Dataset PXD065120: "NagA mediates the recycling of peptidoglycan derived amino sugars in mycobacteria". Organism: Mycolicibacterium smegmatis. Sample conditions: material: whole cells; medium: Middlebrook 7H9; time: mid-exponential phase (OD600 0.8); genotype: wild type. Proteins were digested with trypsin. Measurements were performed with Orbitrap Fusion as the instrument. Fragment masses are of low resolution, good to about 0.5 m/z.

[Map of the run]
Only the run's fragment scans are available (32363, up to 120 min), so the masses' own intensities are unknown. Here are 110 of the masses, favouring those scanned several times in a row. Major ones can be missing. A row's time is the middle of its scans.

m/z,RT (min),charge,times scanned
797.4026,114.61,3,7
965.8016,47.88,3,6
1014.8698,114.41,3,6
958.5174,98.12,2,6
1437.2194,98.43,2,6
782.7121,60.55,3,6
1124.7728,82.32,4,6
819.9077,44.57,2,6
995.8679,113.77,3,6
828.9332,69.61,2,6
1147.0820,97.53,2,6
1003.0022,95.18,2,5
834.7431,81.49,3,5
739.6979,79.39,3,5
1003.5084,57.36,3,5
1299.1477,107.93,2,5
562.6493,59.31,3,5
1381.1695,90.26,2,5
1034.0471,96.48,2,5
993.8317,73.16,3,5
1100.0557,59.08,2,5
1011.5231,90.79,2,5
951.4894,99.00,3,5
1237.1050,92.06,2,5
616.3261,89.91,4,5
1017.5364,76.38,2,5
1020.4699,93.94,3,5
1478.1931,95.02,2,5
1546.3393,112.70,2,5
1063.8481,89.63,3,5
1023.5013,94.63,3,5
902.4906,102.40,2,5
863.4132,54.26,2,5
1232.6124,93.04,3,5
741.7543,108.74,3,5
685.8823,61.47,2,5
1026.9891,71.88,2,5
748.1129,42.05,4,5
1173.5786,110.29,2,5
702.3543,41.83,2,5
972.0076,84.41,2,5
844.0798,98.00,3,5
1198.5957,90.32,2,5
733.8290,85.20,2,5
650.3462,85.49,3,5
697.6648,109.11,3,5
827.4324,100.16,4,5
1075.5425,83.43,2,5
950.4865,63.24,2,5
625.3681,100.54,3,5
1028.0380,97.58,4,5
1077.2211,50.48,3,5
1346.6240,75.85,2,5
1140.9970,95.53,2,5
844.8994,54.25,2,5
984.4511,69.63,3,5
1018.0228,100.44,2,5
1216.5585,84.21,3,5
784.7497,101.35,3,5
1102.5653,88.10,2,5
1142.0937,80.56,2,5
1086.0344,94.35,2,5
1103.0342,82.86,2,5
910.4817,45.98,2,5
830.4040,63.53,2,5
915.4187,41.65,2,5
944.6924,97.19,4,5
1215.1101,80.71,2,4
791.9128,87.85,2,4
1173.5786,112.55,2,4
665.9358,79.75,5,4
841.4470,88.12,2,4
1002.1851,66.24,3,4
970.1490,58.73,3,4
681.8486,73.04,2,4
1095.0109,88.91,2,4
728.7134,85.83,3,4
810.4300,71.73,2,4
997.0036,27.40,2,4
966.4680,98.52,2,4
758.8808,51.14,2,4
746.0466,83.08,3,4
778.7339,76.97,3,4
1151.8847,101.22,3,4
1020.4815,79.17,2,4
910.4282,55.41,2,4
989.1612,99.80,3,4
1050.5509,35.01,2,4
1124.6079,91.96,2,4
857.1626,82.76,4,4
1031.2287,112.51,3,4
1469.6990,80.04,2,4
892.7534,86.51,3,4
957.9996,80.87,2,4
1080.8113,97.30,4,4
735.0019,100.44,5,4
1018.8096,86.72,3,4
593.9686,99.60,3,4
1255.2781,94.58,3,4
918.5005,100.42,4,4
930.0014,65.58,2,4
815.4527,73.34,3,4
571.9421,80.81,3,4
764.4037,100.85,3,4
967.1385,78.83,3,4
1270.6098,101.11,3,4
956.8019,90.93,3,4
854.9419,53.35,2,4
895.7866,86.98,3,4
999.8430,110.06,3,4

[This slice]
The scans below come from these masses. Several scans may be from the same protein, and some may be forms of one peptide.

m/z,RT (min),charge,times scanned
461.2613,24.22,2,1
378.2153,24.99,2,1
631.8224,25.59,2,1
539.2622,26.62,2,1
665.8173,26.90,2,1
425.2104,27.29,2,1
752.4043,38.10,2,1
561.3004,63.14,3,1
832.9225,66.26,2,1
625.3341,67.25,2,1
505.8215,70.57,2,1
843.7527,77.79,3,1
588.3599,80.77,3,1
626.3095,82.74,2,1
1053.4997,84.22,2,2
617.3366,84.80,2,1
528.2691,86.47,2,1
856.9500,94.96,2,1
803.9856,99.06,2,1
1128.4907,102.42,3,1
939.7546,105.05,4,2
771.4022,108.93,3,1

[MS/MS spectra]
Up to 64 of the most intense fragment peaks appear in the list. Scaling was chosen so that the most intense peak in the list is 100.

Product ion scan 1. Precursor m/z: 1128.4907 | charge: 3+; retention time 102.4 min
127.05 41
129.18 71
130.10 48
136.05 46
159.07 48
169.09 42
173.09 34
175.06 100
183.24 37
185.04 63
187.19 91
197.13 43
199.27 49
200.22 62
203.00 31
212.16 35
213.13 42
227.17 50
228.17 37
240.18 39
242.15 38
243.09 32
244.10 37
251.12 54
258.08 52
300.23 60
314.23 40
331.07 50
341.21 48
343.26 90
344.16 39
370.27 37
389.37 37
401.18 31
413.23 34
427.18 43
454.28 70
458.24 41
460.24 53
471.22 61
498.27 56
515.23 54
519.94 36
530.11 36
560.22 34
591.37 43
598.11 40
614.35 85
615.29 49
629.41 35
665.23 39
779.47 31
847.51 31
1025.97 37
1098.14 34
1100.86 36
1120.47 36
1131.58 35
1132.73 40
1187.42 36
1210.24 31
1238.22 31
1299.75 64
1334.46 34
Candidates:
1. AMQEMMGVDEPDYGHLLDDMQVYEDQPVK, probability 90%
Protein: 2-keto-4-pentenoate hydratase (MSMEG_5940, A0R4S8)
Marked peaks: 136.05 Imm-Y; 175.06 a2; 203.00 b2; 331.07 b3; 343.26 y3; 460.24 b4; 471.22 y4; 591.37 b5; 1025.97 y17(2+); 1131.58 y19(2+); 1334.46 b12

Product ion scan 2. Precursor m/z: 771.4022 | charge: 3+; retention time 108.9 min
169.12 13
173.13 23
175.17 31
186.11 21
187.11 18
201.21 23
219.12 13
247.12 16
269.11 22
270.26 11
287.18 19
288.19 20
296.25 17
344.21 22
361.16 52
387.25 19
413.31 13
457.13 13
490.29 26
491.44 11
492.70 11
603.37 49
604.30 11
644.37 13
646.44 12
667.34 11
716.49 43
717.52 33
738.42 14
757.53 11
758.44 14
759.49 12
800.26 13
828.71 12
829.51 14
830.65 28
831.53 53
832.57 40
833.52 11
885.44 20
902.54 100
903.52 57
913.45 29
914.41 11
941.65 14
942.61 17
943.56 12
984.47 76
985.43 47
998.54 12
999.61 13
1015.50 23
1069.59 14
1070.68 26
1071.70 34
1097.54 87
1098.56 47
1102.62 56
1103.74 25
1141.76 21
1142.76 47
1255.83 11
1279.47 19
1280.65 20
Candidates:
1. VFADDHDLALISIADLIEWR, probability 99%
Protein: Riboflavin biosynthesis protein RibBA (ribAB, I7GAE8)
Marked peaks: 175.17 y1; 219.12 a2; 247.12 b2; 344.21 y2-NH3; 361.16 y2; 490.29 y3; 491.44 y3 isotope; 492.70 b9(2+); 603.37 y4; 604.30 y4 isotope; 667.34 b6-H2O; 716.49 y5; 800.26 b7; 831.53 y6; 885.44 y7-NH3 or a8; 902.54 y7; 903.52 y7 isotope; 913.45 b8; 914.41 b8 isotope; 984.47 b9; 985.43 b9 isotope; 1015.50 y8; 1069.59 b19(2+); 1097.54 b10; 1098.56 b10 isotope; 1102.62 y9; 1103.74 y9 isotope

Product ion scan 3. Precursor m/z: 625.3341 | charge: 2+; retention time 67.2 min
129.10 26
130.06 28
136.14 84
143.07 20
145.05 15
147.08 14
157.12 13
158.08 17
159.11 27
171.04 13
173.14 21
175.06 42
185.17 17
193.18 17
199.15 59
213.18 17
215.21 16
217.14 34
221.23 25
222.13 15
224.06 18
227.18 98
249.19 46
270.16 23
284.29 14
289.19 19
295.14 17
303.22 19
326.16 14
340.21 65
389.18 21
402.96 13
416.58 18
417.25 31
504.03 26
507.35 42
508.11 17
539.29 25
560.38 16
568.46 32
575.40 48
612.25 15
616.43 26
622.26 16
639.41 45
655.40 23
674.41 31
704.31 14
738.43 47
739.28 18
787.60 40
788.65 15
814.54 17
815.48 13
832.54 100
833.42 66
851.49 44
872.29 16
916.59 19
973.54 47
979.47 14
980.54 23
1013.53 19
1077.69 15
Candidates:
1. ATPELVAFM[Oxidation]VR, probability 99%
Protein: Riboflavin biosynthesis protein RibBA (ribAB, I7GAE8)
Marked peaks: 145.05 a2; 157.12 y1-H2O; 158.08 y1-NH3; 173.14 b2; 175.06 y1; 270.16 b3; 539.29 y9(2+); 568.46 y4; 616.43 precursor-H2O(2+); 622.26 y5-NH3; 639.41 y5; 738.43 y6; 739.28 y6 isotope; 851.49 y7; 980.54 y8; 1077.69 y9

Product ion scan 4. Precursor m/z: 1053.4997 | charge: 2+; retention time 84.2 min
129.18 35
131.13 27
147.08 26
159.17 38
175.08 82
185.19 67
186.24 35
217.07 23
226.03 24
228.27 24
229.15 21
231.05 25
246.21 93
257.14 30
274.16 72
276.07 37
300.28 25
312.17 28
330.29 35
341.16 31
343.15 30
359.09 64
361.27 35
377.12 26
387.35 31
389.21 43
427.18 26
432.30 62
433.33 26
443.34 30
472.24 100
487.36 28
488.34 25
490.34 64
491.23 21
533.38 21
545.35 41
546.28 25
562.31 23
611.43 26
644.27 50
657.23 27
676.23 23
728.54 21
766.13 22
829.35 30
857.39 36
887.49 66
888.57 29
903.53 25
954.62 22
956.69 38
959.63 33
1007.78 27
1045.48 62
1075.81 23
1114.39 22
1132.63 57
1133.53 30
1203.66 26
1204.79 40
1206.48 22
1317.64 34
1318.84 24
Candidates:
1. LC[Carbamidomethyl]DTIADNASSAGWVLGEAR, probability 99%
Protein: 2-keto-4-pentenoate hydratase (MSMEG_5940, A0R4S8)
Marked peaks: 159.17 Imm-W; 175.08 y1; 228.27 y2-H2O; 246.21 y2 or a2; 257.14 b2-NH3; 274.16 b2; 361.27 a3; 389.21 b3; 432.30 y4; 472.24 b4-H2O; 490.34 b4; 491.23 b4 isotope; 545.35 y5; 644.27 y6; 887.49 y8; 888.57 y8 isotope; 903.53 b8; 1045.48 y10; 1132.63 y11; 1133.53 y11 isotope; 1203.66 y12; 1317.64 y13

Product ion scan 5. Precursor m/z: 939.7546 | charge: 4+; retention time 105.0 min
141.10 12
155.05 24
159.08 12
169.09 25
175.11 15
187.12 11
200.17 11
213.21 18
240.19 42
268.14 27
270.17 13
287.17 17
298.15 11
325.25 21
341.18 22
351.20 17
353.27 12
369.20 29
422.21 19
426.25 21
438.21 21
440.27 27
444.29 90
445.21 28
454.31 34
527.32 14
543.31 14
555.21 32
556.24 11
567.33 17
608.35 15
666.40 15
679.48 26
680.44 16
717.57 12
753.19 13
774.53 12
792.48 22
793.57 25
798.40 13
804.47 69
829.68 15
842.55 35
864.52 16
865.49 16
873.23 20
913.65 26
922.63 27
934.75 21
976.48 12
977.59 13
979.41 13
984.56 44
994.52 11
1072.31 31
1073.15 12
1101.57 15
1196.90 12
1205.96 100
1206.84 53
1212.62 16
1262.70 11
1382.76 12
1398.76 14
Candidates:
1. DAPDGVPGLTAPAAIPGIGEIVSATGSLNHIALHVPAEK, probability 90%
Protein: Glyoxalase/bleomycin resistance protein/dioxygenase (MSMEI_0591, I7FWP0)
Marked peaks: 159.08 a2; 169.09 b2-H2O; 187.12 b2; 426.25 y4-H2O; 438.21 b5-H2O; 444.29 y4; 445.21 y4 isotope; 527.32 a6; 543.31 y5; 555.21 b6; 556.24 b6 isotope; 793.57 y7; 804.47 y24(3+) or b9-H2O; 829.68 y16(2+); 864.52 y8; 873.23 y17(2+); 922.63 y18(2+); 976.48 b11-H2O; 977.59 y9; 979.41 y19(2+); 994.52 b11; 1072.31 y21(2+); 1205.96 y24(2+)

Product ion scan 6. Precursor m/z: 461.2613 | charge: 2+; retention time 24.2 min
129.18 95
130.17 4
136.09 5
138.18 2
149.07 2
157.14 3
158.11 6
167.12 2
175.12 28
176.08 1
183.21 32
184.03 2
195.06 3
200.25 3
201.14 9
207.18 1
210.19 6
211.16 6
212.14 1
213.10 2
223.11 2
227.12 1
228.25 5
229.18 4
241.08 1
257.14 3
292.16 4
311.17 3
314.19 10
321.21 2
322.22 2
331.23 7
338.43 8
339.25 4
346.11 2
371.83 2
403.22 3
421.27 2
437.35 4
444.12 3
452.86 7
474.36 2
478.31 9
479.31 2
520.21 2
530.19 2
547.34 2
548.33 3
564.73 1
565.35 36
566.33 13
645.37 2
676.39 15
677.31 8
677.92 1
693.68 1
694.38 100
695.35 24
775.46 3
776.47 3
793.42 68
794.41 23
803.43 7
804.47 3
Candidates:
1. KVESFGVR, probability 99%
Protein: 2-keto-4-pentenoate hydratase (MSMEG_5940, A0R4S8)
Marked peaks: 157.14 y1-H2O; 158.11 y1-NH3; 175.12 y1; 200.25 a2; 210.19 b2-H2O; 211.16 b2-NH3; 228.25 b2; 257.14 y2-NH3; 314.19 y3-NH3; 331.23 y3; 478.31 y4; 479.31 y4 isotope; 547.34 y5-H2O; 548.33 y5-NH3; 565.35 y5; 566.33 y5 isotope; 676.39 y6-H2O; 694.38 y6; 695.35 y6 isotope; 775.46 y7-H2O; 776.47 y7-NH3; 793.42 y7; 794.41 y7 isotope

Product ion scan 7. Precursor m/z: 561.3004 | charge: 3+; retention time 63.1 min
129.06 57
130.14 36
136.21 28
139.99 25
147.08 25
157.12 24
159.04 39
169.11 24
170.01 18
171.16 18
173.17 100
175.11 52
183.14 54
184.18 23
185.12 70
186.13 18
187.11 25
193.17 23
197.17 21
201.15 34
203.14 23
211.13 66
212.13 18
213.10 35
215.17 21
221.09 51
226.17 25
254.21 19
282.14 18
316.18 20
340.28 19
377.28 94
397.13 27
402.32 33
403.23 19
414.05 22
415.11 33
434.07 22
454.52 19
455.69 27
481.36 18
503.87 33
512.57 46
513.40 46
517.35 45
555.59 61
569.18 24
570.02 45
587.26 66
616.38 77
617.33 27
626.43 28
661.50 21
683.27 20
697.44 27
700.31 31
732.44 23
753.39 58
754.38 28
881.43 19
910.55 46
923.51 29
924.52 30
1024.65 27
Candidates:
1. QTSDLLTGLHVDVQR, probability 99%
Protein: 3-carboxy-cis,cis-muconate cycloisomerase (MSMEI_2541, I7G8W1)
Marked peaks: 157.12 y1-H2O; 175.11 y1; 213.10 b2-NH3; 377.28 y6(2+); 402.32 y3; 434.07 y7(2+); 517.35 y4; 555.59 precursor-H2O(3+); 616.38 y5; 617.33 y5 isotope; 683.27 y12(2+); 753.39 y6; 923.51 y8; 1024.65 y9

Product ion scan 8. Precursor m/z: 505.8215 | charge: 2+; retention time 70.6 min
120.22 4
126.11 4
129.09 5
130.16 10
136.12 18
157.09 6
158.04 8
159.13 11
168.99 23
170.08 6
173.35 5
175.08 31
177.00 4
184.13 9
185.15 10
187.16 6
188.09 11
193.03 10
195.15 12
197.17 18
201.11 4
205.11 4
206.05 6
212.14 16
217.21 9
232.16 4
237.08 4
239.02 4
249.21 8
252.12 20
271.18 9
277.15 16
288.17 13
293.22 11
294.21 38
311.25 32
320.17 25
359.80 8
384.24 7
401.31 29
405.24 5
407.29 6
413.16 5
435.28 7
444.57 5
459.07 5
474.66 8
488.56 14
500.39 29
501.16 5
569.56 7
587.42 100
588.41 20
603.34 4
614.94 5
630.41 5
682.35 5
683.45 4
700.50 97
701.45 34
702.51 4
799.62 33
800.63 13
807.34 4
Candidates:
1. NPVLSVLIR, probability 99%
Protein: 3-carboxy-cis,cis-muconate cycloisomerase (MSMEI_2541, I7G8W1)
Marked peaks: 157.09 y1-H2O; 158.04 y1-NH3; 175.08 y1; 184.13 a2; 195.15 b2-NH3; 212.14 b2; 271.18 y2-NH3; 288.17 y2; 293.22 b3-H2O; 294.21 b3-NH3 or y5(2+); 311.25 b3; 384.24 y3-NH3; 401.31 y3; 407.29 b4-NH3; 500.39 y4; 587.42 y5; 588.41 y5 isotope; 700.50 y6; 701.45 y6 isotope; 799.62 y7; 800.63 y7 isotope

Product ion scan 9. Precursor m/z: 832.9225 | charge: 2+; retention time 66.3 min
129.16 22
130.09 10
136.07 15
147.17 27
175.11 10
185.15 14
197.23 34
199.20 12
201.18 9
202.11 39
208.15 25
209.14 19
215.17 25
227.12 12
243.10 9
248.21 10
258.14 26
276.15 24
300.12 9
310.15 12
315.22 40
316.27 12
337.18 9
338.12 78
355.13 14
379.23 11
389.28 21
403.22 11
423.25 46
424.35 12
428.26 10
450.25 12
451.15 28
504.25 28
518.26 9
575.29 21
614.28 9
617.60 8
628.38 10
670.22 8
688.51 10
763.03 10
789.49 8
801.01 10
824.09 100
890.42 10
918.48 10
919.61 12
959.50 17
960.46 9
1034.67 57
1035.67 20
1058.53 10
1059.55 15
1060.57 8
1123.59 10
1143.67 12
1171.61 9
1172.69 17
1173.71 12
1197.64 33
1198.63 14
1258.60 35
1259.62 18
Candidates:
1. QPEIYGSTTLADIEK, probability 99%
Protein: 3-dehydroquinate dehydratase (aroQ, A0QTQ0)
Marked peaks: 129.16 y1-H2O; 136.07 Imm-Y; 147.17 y1; 208.15 b2-H2O; 258.14 y2-H2O; 276.15 y2; 337.18 b3-H2O; 338.12 b3-NH3; 355.13 b3; 389.28 y3; 450.25 b4-H2O; 504.25 y4; 575.29 y5; 614.28 b5-NH3; 688.51 y6 or b6; 789.49 y7; 824.09 precursor-H2O(2+); 890.42 y8; 959.50 b9-H2O or y9-H2O; 1034.67 y10; 1035.67 y10 isotope; 1143.67 b11-H2O; 1197.64 y11; 1198.63 y11 isotope; 1258.60 b12-H2O

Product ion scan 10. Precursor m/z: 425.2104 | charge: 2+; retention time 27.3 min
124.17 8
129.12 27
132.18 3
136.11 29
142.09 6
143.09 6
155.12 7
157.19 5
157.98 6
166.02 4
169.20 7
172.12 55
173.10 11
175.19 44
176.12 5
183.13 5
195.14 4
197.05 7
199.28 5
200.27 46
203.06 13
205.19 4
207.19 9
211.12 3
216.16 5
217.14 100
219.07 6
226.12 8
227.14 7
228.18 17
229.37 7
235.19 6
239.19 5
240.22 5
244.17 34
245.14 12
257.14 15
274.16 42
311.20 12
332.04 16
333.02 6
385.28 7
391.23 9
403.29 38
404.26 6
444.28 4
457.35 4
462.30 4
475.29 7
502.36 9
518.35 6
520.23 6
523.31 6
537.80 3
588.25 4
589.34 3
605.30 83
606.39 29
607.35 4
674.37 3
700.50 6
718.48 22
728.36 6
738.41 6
Candidates:
1. MLSDEVR, probability 99%
Protein: 2-keto-4-pentenoate hydratase (MSMEG_5940, A0R4S8)
Marked peaks: 157.19 y1-H2O; 175.19 y1; 217.14 a2; 257.14 y2-NH3; 274.16 y2; 332.04 b3; 385.28 y3-H2O; 403.29 y3; 404.26 y3 isotope; 518.35 y4; 588.25 y5-NH3; 605.30 y5; 606.39 y5 isotope; 718.48 y6

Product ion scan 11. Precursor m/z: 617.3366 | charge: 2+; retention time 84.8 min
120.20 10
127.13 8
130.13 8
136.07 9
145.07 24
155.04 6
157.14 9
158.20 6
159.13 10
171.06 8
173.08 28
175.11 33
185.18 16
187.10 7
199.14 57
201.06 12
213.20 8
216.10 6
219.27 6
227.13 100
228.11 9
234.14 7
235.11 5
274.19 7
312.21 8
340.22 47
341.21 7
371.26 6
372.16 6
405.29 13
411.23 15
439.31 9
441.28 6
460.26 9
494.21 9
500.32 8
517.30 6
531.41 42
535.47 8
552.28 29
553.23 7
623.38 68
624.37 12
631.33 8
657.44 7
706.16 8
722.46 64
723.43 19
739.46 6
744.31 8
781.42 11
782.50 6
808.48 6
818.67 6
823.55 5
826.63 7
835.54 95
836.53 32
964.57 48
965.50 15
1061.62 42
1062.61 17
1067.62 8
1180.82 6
Compared with scan 3, this peptide measures about 16.00 Da lighter. Recurring here: scan 3's b2 and y1. Moved by the same mass: scan 3's y4 to 552.28, y5 to 623.38, y6 to 722.46, y7 to 835.54, y8 to 964.57.
Candidates:
1. ATPELVAFMVR, probability 99%
Protein: Riboflavin biosynthesis protein RibBA (ribAB, I7GAE8)
Marked peaks: 120.20 Imm-F; 145.07 a2; 155.04 b2-H2O; 157.14 y1-H2O; 173.08 b2; 175.11 y1; 274.19 y2; 312.21 y5(2+); 371.26 a4; 405.29 y3; 494.21 b5-H2O; 531.41 y9(2+); 552.28 y4; 553.23 y4 isotope; 623.38 y5; 624.37 y5 isotope; 722.46 y6; 723.43 y6 isotope; 835.54 y7; 836.53 y7 isotope; 964.57 y8; 965.50 y8 isotope; 1061.62 y9; 1062.61 y9 isotope

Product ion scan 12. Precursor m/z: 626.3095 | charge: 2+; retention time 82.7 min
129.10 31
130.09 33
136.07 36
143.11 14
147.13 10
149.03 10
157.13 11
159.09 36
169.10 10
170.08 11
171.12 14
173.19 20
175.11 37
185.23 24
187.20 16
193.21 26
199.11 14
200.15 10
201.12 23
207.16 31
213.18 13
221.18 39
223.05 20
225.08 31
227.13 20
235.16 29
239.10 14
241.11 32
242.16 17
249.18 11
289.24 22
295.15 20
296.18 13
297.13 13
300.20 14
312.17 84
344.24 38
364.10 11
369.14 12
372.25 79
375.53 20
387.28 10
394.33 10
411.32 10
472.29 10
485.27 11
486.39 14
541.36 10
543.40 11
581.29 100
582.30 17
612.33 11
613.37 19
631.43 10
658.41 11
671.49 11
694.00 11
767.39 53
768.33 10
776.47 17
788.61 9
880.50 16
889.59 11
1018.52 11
Candidates:
1. [Acetyl]-TDLLWPGDHR, probability 99%
Protein: 3-carboxy-cis,cis-muconate cycloisomerase (MSMEI_2541, I7G8W1)
Marked peaks: 157.13 y1-H2O; 159.09 Imm-W; 175.11 y1; 241.11 b2-H2O; 295.15 y2-NH3; 312.17 y2; 344.24 a3; 372.25 b3; 485.27 b4; 581.29 y5; 582.30 y5 isotope; 671.49 b5; 767.39 y6; 880.50 y7

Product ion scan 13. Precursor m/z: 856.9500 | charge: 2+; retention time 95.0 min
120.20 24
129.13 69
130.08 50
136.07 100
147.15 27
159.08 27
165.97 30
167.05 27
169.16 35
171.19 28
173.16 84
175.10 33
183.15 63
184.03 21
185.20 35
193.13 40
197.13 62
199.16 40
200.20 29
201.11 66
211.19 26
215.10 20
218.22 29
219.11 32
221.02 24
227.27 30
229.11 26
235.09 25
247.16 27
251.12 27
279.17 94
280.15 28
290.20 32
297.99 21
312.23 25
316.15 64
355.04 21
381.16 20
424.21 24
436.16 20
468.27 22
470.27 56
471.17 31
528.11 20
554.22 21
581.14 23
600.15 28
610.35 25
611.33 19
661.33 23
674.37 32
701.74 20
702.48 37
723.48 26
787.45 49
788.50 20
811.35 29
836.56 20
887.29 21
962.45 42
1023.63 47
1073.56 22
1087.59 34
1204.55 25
Candidates:
1. TVDFYSNVLGM[Oxidation]PLIK, probability 99%
Protein: Glyoxalase/bleomycin resistance protein/dioxygenase (MSMEI_0591, I7FWP0)
Marked peaks: 120.20 Imm-F; 129.13 y1-H2O; 136.07 Imm-Y; 147.15 y1; 173.16 a2; 183.15 b2-H2O; 201.11 b2; 316.15 b3; 470.27 y4; 674.37 y6; 787.45 y7; 788.50 y7 isotope; 1087.59 y10

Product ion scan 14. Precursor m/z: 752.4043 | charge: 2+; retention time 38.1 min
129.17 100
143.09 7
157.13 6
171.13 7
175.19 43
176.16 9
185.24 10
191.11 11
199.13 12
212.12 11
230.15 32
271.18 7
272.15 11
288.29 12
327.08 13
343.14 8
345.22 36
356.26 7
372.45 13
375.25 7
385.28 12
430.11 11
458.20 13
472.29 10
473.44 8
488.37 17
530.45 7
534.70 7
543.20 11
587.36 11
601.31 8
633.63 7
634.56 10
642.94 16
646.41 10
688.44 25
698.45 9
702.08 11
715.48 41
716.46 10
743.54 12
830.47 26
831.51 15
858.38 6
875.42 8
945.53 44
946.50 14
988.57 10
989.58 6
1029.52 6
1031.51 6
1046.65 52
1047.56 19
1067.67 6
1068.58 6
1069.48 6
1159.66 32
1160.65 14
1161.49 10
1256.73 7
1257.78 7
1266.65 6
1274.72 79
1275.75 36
Candidates:
1. TKDLTDDQVTVLR, probability 99%
Protein: Small ribosomal subunit protein uS13 (rpsM, A0QSL5)
Marked peaks: 157.13 y1-H2O; 175.19 y1; 212.12 b2-H2O; 230.15 b2; 271.18 y2-NH3; 288.29 y2; 327.08 b3-H2O; 345.22 b3; 458.20 b4; 488.37 y4; 587.36 y5; 646.41 a6; 698.45 y6-NH3; 702.08 y12(2+); 715.48 y6; 716.46 y6 isotope; 743.54 precursor-H2O(2+); 830.47 y7; 831.51 y7 isotope; 945.53 y8; 946.50 y8 isotope; 988.57 a9; 1029.52 y9-NH3; 1046.65 y9; 1047.56 y9 isotope; 1159.66 y10; 1160.65 y10 isotope; 1256.73 y11-H2O; 1257.78 y11-H2O isotope; 1274.72 y11; 1275.75 y11 isotope

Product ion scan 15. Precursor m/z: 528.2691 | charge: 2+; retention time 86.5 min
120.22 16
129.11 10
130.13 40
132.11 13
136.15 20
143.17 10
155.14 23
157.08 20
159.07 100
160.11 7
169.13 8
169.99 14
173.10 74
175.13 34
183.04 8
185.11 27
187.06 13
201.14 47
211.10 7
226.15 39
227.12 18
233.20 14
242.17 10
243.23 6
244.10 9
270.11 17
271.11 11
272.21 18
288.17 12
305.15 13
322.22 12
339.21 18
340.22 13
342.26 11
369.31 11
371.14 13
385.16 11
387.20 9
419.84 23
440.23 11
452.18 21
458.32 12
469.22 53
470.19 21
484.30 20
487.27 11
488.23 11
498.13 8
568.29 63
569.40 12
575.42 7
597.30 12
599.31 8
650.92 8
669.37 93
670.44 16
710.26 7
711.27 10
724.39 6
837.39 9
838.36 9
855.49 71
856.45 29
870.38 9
Candidates:
1. AEWTVFFR, probability 99%
Protein: Transcriptional regulator, TetR family protein (MSMEG_0712, A0QQD2)
Marked peaks: 120.22 Imm-F; 157.08 y1-H2O; 159.07 Imm-W; 173.10 a2; 175.13 y1; 183.04 b2-H2O; 201.14 b2; 305.15 y2-NH3; 322.22 y2; 387.20 b3; 469.22 y3; 568.29 y4; 569.40 y4 isotope; 669.37 y5; 670.44 y5 isotope; 855.49 y6; 856.45 y6 isotope

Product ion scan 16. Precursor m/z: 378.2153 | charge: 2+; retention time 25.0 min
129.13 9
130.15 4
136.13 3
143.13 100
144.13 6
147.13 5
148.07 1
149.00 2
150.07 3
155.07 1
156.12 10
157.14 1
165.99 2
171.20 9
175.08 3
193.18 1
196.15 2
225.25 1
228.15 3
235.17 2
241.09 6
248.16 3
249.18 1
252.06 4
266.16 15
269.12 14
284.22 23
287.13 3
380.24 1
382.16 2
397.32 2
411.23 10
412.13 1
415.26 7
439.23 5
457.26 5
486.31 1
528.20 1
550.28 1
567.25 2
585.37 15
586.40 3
Candidates:
1. GIGLMHK, probability 99%
Protein: Riboflavin biosynthesis protein RibBA (ribAB, I7GAE8)
Marked peaks: 129.13 y1-H2O; 143.13 a2; 147.13 y1; 171.20 b2; 228.15 b3; 266.16 y2-H2O; 284.22 y2; 415.26 y3; 585.37 y5; 586.40 y5 isotope

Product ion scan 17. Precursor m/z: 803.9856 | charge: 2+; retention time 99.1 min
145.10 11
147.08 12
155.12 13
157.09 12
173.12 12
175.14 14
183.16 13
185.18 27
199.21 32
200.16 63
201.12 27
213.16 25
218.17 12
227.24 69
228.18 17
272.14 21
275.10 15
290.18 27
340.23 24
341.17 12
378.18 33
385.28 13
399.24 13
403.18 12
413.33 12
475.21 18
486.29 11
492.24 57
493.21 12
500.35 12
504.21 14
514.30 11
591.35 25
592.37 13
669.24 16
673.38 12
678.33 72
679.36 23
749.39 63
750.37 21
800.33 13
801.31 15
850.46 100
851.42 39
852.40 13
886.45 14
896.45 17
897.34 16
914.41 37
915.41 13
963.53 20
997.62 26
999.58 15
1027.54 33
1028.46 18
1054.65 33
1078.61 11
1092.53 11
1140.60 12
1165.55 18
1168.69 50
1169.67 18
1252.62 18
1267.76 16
Candidates:
1. LLLVNGPNLNLLGTR, probability 99%
Protein: 3-dehydroquinate dehydratase (aroQ, A0QTQ0)
Marked peaks: 157.09 y1-H2O; 175.14 y1; 199.21 a2; 227.24 b2; 340.23 b3; 673.38 y6; 997.62 y9; 1054.65 y10; 1168.69 y11; 1169.67 y11 isotope; 1267.76 y12

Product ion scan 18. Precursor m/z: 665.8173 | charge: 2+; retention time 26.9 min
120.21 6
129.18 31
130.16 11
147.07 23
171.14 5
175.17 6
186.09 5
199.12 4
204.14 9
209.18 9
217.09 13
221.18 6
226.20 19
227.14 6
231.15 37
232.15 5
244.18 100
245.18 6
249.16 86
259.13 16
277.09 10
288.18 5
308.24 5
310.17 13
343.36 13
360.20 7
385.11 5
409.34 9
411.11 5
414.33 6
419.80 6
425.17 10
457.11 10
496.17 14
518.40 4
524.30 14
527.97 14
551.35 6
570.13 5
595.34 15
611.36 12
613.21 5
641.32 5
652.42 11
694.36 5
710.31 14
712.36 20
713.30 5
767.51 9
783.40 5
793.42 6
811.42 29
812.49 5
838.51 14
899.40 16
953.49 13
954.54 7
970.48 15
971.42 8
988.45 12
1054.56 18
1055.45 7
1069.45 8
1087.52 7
Candidates:
1. EFTDADTHAVPK, probability 99%
Protein: Glyoxalase/bleomycin resistance protein/dioxygenase (MSMEI_0591, I7FWP0)
Marked peaks: 120.21 Imm-F; 129.18 y1-H2O; 147.07 y1; 226.20 y2-H2O; 244.18 y2; 249.16 a2; 259.13 b2-H2O; 277.09 b2; 343.36 y3; 360.20 b3-H2O; 414.33 y4; 419.80 y8(2+); 527.97 y10(2+); 551.35 y5; 652.42 y6; 767.51 y7; 838.51 y8; 899.40 b8-H2O; 953.49 y9; 954.54 y9 isotope; 970.48 b9-H2O; 988.45 b9; 1054.56 y10; 1055.45 y10 isotope; 1069.45 b10-H2O; 1087.52 b10

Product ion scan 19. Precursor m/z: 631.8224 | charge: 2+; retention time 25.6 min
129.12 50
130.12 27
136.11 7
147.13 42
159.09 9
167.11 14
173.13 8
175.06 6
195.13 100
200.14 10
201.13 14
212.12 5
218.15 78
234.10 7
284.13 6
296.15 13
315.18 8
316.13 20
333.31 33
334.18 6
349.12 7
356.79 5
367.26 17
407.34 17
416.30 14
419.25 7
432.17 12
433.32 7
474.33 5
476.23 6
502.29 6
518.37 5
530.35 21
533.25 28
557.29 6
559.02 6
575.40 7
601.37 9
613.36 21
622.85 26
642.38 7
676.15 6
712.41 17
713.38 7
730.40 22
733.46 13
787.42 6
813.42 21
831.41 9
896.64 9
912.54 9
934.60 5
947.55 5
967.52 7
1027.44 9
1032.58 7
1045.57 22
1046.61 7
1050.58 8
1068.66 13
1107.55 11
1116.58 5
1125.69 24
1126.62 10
Candidates:
1. HGTAYTVTVDAK, probability 99%
Protein: Riboflavin biosynthesis protein RibBA (ribAB, I7GAE8)
Marked peaks: 129.12 y1-H2O; 136.11 Imm-Y; 147.13 y1; 167.11 a2; 195.13 b2; 200.14 y2-H2O; 201.13 y2-NH3; 218.15 y2; 296.15 b3; 315.18 y3-H2O; 316.13 y3-NH3 or b6(2+); 333.31 y3; 349.12 b4-H2O; 367.26 b4; 416.30 b8(2+); 432.17 y4; 502.29 a5; 530.35 b5; 533.25 y5; 613.36 b6-H2O; 622.85 precursor-H2O(2+); 712.41 b7-H2O; 730.40 b7; 733.46 y7; 813.42 b8-H2O; 831.41 b8; 896.64 y8; 912.54 b9-H2O; 967.52 y9; 1027.44 b10-H2O; 1045.57 b10; 1046.61 b10 isotope; 1050.58 y10-H2O; 1068.66 y10; 1107.55 y11-H2O; 1116.58 b11; 1125.69 y11; 1126.62 y11 isotope

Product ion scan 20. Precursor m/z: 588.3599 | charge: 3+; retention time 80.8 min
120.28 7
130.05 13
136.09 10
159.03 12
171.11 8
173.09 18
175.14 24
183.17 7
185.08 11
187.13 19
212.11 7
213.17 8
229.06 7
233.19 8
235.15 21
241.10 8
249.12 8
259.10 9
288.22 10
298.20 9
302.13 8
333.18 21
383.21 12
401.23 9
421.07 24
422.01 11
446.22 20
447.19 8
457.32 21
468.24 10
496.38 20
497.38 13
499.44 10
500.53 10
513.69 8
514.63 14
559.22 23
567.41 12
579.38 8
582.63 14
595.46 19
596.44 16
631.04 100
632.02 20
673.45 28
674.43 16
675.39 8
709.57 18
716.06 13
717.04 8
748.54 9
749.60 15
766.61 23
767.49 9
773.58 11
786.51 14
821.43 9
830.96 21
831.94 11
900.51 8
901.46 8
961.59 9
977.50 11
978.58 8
Compared with scan 17, this peptide measures about 156.10 Da heavier. Shared peaks include that scan's y1 and y6. Shifted by that mass: scan 17's b2 to 383.21 (b3 here), b3 to 496.38 (b4 here).
Candidates:
1. RLLLVNGPNLNLLGTR, probability 99%
Protein: 3-dehydroquinate dehydratase (aroQ, A0QTQ0)
Marked peaks: 175.14 y1; 298.20 b5(2+); 333.18 y3; 383.21 b3; 446.22 y4; 447.19 y4 isotope; 496.38 b4; 499.44 y9(2+); 567.41 a5; 582.63 precursor-H2O(3+); 595.46 b5; 673.45 y6; 674.43 y6 isotope; 709.57 b6; 716.06 b13(2+); 748.54 b7-H2O; 766.61 b7; 767.49 b7 isotope; 786.51 y7; 900.51 y8

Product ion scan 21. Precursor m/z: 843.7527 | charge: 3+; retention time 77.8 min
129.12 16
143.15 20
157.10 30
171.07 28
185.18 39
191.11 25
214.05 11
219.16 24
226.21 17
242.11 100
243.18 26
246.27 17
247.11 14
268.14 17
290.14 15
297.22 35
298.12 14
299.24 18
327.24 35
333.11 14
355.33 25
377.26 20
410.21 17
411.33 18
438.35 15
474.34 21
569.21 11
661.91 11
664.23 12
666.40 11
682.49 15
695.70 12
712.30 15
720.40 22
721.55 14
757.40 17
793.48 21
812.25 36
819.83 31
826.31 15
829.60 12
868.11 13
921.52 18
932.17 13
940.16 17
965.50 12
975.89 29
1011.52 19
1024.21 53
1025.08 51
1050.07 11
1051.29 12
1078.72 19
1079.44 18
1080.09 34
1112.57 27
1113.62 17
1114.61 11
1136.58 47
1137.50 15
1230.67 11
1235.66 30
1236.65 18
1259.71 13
Candidates:
1. LAGLQPAGAIC[Carbamidomethyl]EIVSQKDEGDMAR, probability 99%
Protein: Riboflavin biosynthesis protein RibBA (ribAB, I7GAE8)
Marked peaks: 157.10 a2 or y1-H2O; 185.18 b2; 242.11 b3; 246.27 y2; 355.33 b4; 377.26 y3; 793.48 y7; 819.83 y14(2+); 921.52 y8; 940.16 y17(2+); 1024.21 y19(2+); 1136.58 y10; 1137.50 y10 isotope; 1235.66 y11; 1236.65 y11 isotope

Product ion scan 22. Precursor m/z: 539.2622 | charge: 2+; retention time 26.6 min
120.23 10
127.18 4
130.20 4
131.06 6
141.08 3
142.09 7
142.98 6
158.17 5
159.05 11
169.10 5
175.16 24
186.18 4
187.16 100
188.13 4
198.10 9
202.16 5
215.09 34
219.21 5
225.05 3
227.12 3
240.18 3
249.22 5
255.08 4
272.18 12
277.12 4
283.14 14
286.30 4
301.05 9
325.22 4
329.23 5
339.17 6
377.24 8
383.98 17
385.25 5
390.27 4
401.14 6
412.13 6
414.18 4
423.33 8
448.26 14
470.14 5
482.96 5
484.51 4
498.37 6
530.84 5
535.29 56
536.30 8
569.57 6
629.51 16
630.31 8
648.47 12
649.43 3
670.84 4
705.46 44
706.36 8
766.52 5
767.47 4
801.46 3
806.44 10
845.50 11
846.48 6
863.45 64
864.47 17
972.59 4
Candidates:
1. DVGTGISASDR, probability 99%
Protein: Riboflavin biosynthesis protein RibBA (ribAB, I7GAE8)
Marked peaks: 158.17 y1-NH3; 175.16 y1; 187.16 a2; 198.10 b2-NH3; 215.09 b2; 272.18 b3; 377.24 y3; 412.13 b5-H2O; 423.33 y9-H2O(2+); 448.26 y4; 535.29 y5; 536.30 y5 isotope; 648.47 y6; 649.43 y6 isotope; 705.46 y7; 706.36 y7 isotope; 806.44 y8; 845.50 y9-H2O; 863.45 y9; 864.47 y9 isotope

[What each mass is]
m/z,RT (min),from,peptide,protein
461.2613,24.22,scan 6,KVESFGVR,2-keto-4-pentenoate hydratase (A0R4S8)
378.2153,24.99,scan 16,GIGLMHK,ribAB
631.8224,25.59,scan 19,HGTAYTVTVDAK,ribAB
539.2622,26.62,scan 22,DVGTGISASDR,ribAB
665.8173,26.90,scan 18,EFTDADTHAVPK,Glyoxalase/bleomycin resistance protein/dioxygenase (I7FWP0)
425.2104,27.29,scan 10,MLSDEVR,2-keto-4-pentenoate hydratase (A0R4S8)
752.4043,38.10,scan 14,TKDLTDDQVTVLR,rpsM
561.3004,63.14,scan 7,QTSDLLTGLHVDVQR,"3-carboxy-cis,cis-muconate cycloisomerase (I7G8W1)"
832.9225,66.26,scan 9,QPEIYGSTTLADIEK,aroQ
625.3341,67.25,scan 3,ATPELVAFM[Oxidation]VR,ribAB
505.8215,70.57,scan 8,NPVLSVLIR,"3-carboxy-cis,cis-muconate cycloisomerase (I7G8W1)"
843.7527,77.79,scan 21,LAGLQPAGAIC[Carbamidomethyl]EIVSQKDEGDMAR,ribAB
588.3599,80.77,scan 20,RLLLVNGPNLNLLGTR,aroQ
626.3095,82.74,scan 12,[Acetyl]-TDLLWPGDHR,"3-carboxy-cis,cis-muconate cycloisomerase (I7G8W1)"
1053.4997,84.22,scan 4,LC[Carbamidomethyl]DTIADNASSAGWVLGEAR,2-keto-4-pentenoate hydratase (A0R4S8)
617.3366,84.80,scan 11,ATPELVAFMVR,ribAB
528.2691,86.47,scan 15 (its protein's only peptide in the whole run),AEWTVFFR,"Transcriptional regulator, TetR family protein (A0QQD2) (rests on one peptide)"
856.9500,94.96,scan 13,TVDFYSNVLGM[Oxidation]PLIK,Glyoxalase/bleomycin resistance protein/dioxygenase (I7FWP0)
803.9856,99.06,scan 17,LLLVNGPNLNLLGTR,aroQ
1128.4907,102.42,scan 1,AMQEMMGVDEPDYGHLLDDMQVYEDQPVK,2-keto-4-pentenoate hydratase (A0R4S8)
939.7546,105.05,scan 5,DAPDGVPGLTAPAAIPGIGEIVSATGSLNHIALHVPAEK,Glyoxalase/bleomycin resistance protein/dioxygenase (I7FWP0)
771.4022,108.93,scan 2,VFADDHDLALISIADLIEWR,ribAB

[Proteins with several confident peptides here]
- Scans 1, 4, 6 and 10: 4 peptides of 2-keto-4-pentenoate hydratase (MSMEG_5940, A0R4S8). These scans cover residues 1-7, 68-96, 152-171 and 215-222 of its 261 residues.
- Scans 2, 3, 11, 16, 19, 21 and 22: 6 peptides of Riboflavin biosynthesis protein RibBA (ribAB, I7GAE8). These scans cover residues 41-51, 82-93, 95-105, 154-177, 183-202 and 306-312 of its 439 residues.
- Scans 5, 13 and 18: 3 peptides of Glyoxalase/bleomycin resistance protein/dioxygenase (MSMEI_0591, I7FWP0). These scans cover residues 29-43, 72-110 and 169-180 of its 199 residues.
- Scans 7, 8 and 12: 3 peptides of 3-carboxy-cis,cis-muconate cycloisomerase (MSMEI_2541, I7G8W1). These scans cover residues 2-11, 276-284 and 333-347 of its 400 residues.
- Scans 9, 17 and 20: 3 peptides of 3-dehydroquinate dehydratase (aroQ, A0QTQ0). These scans cover residues 5-35 of its 145 residues.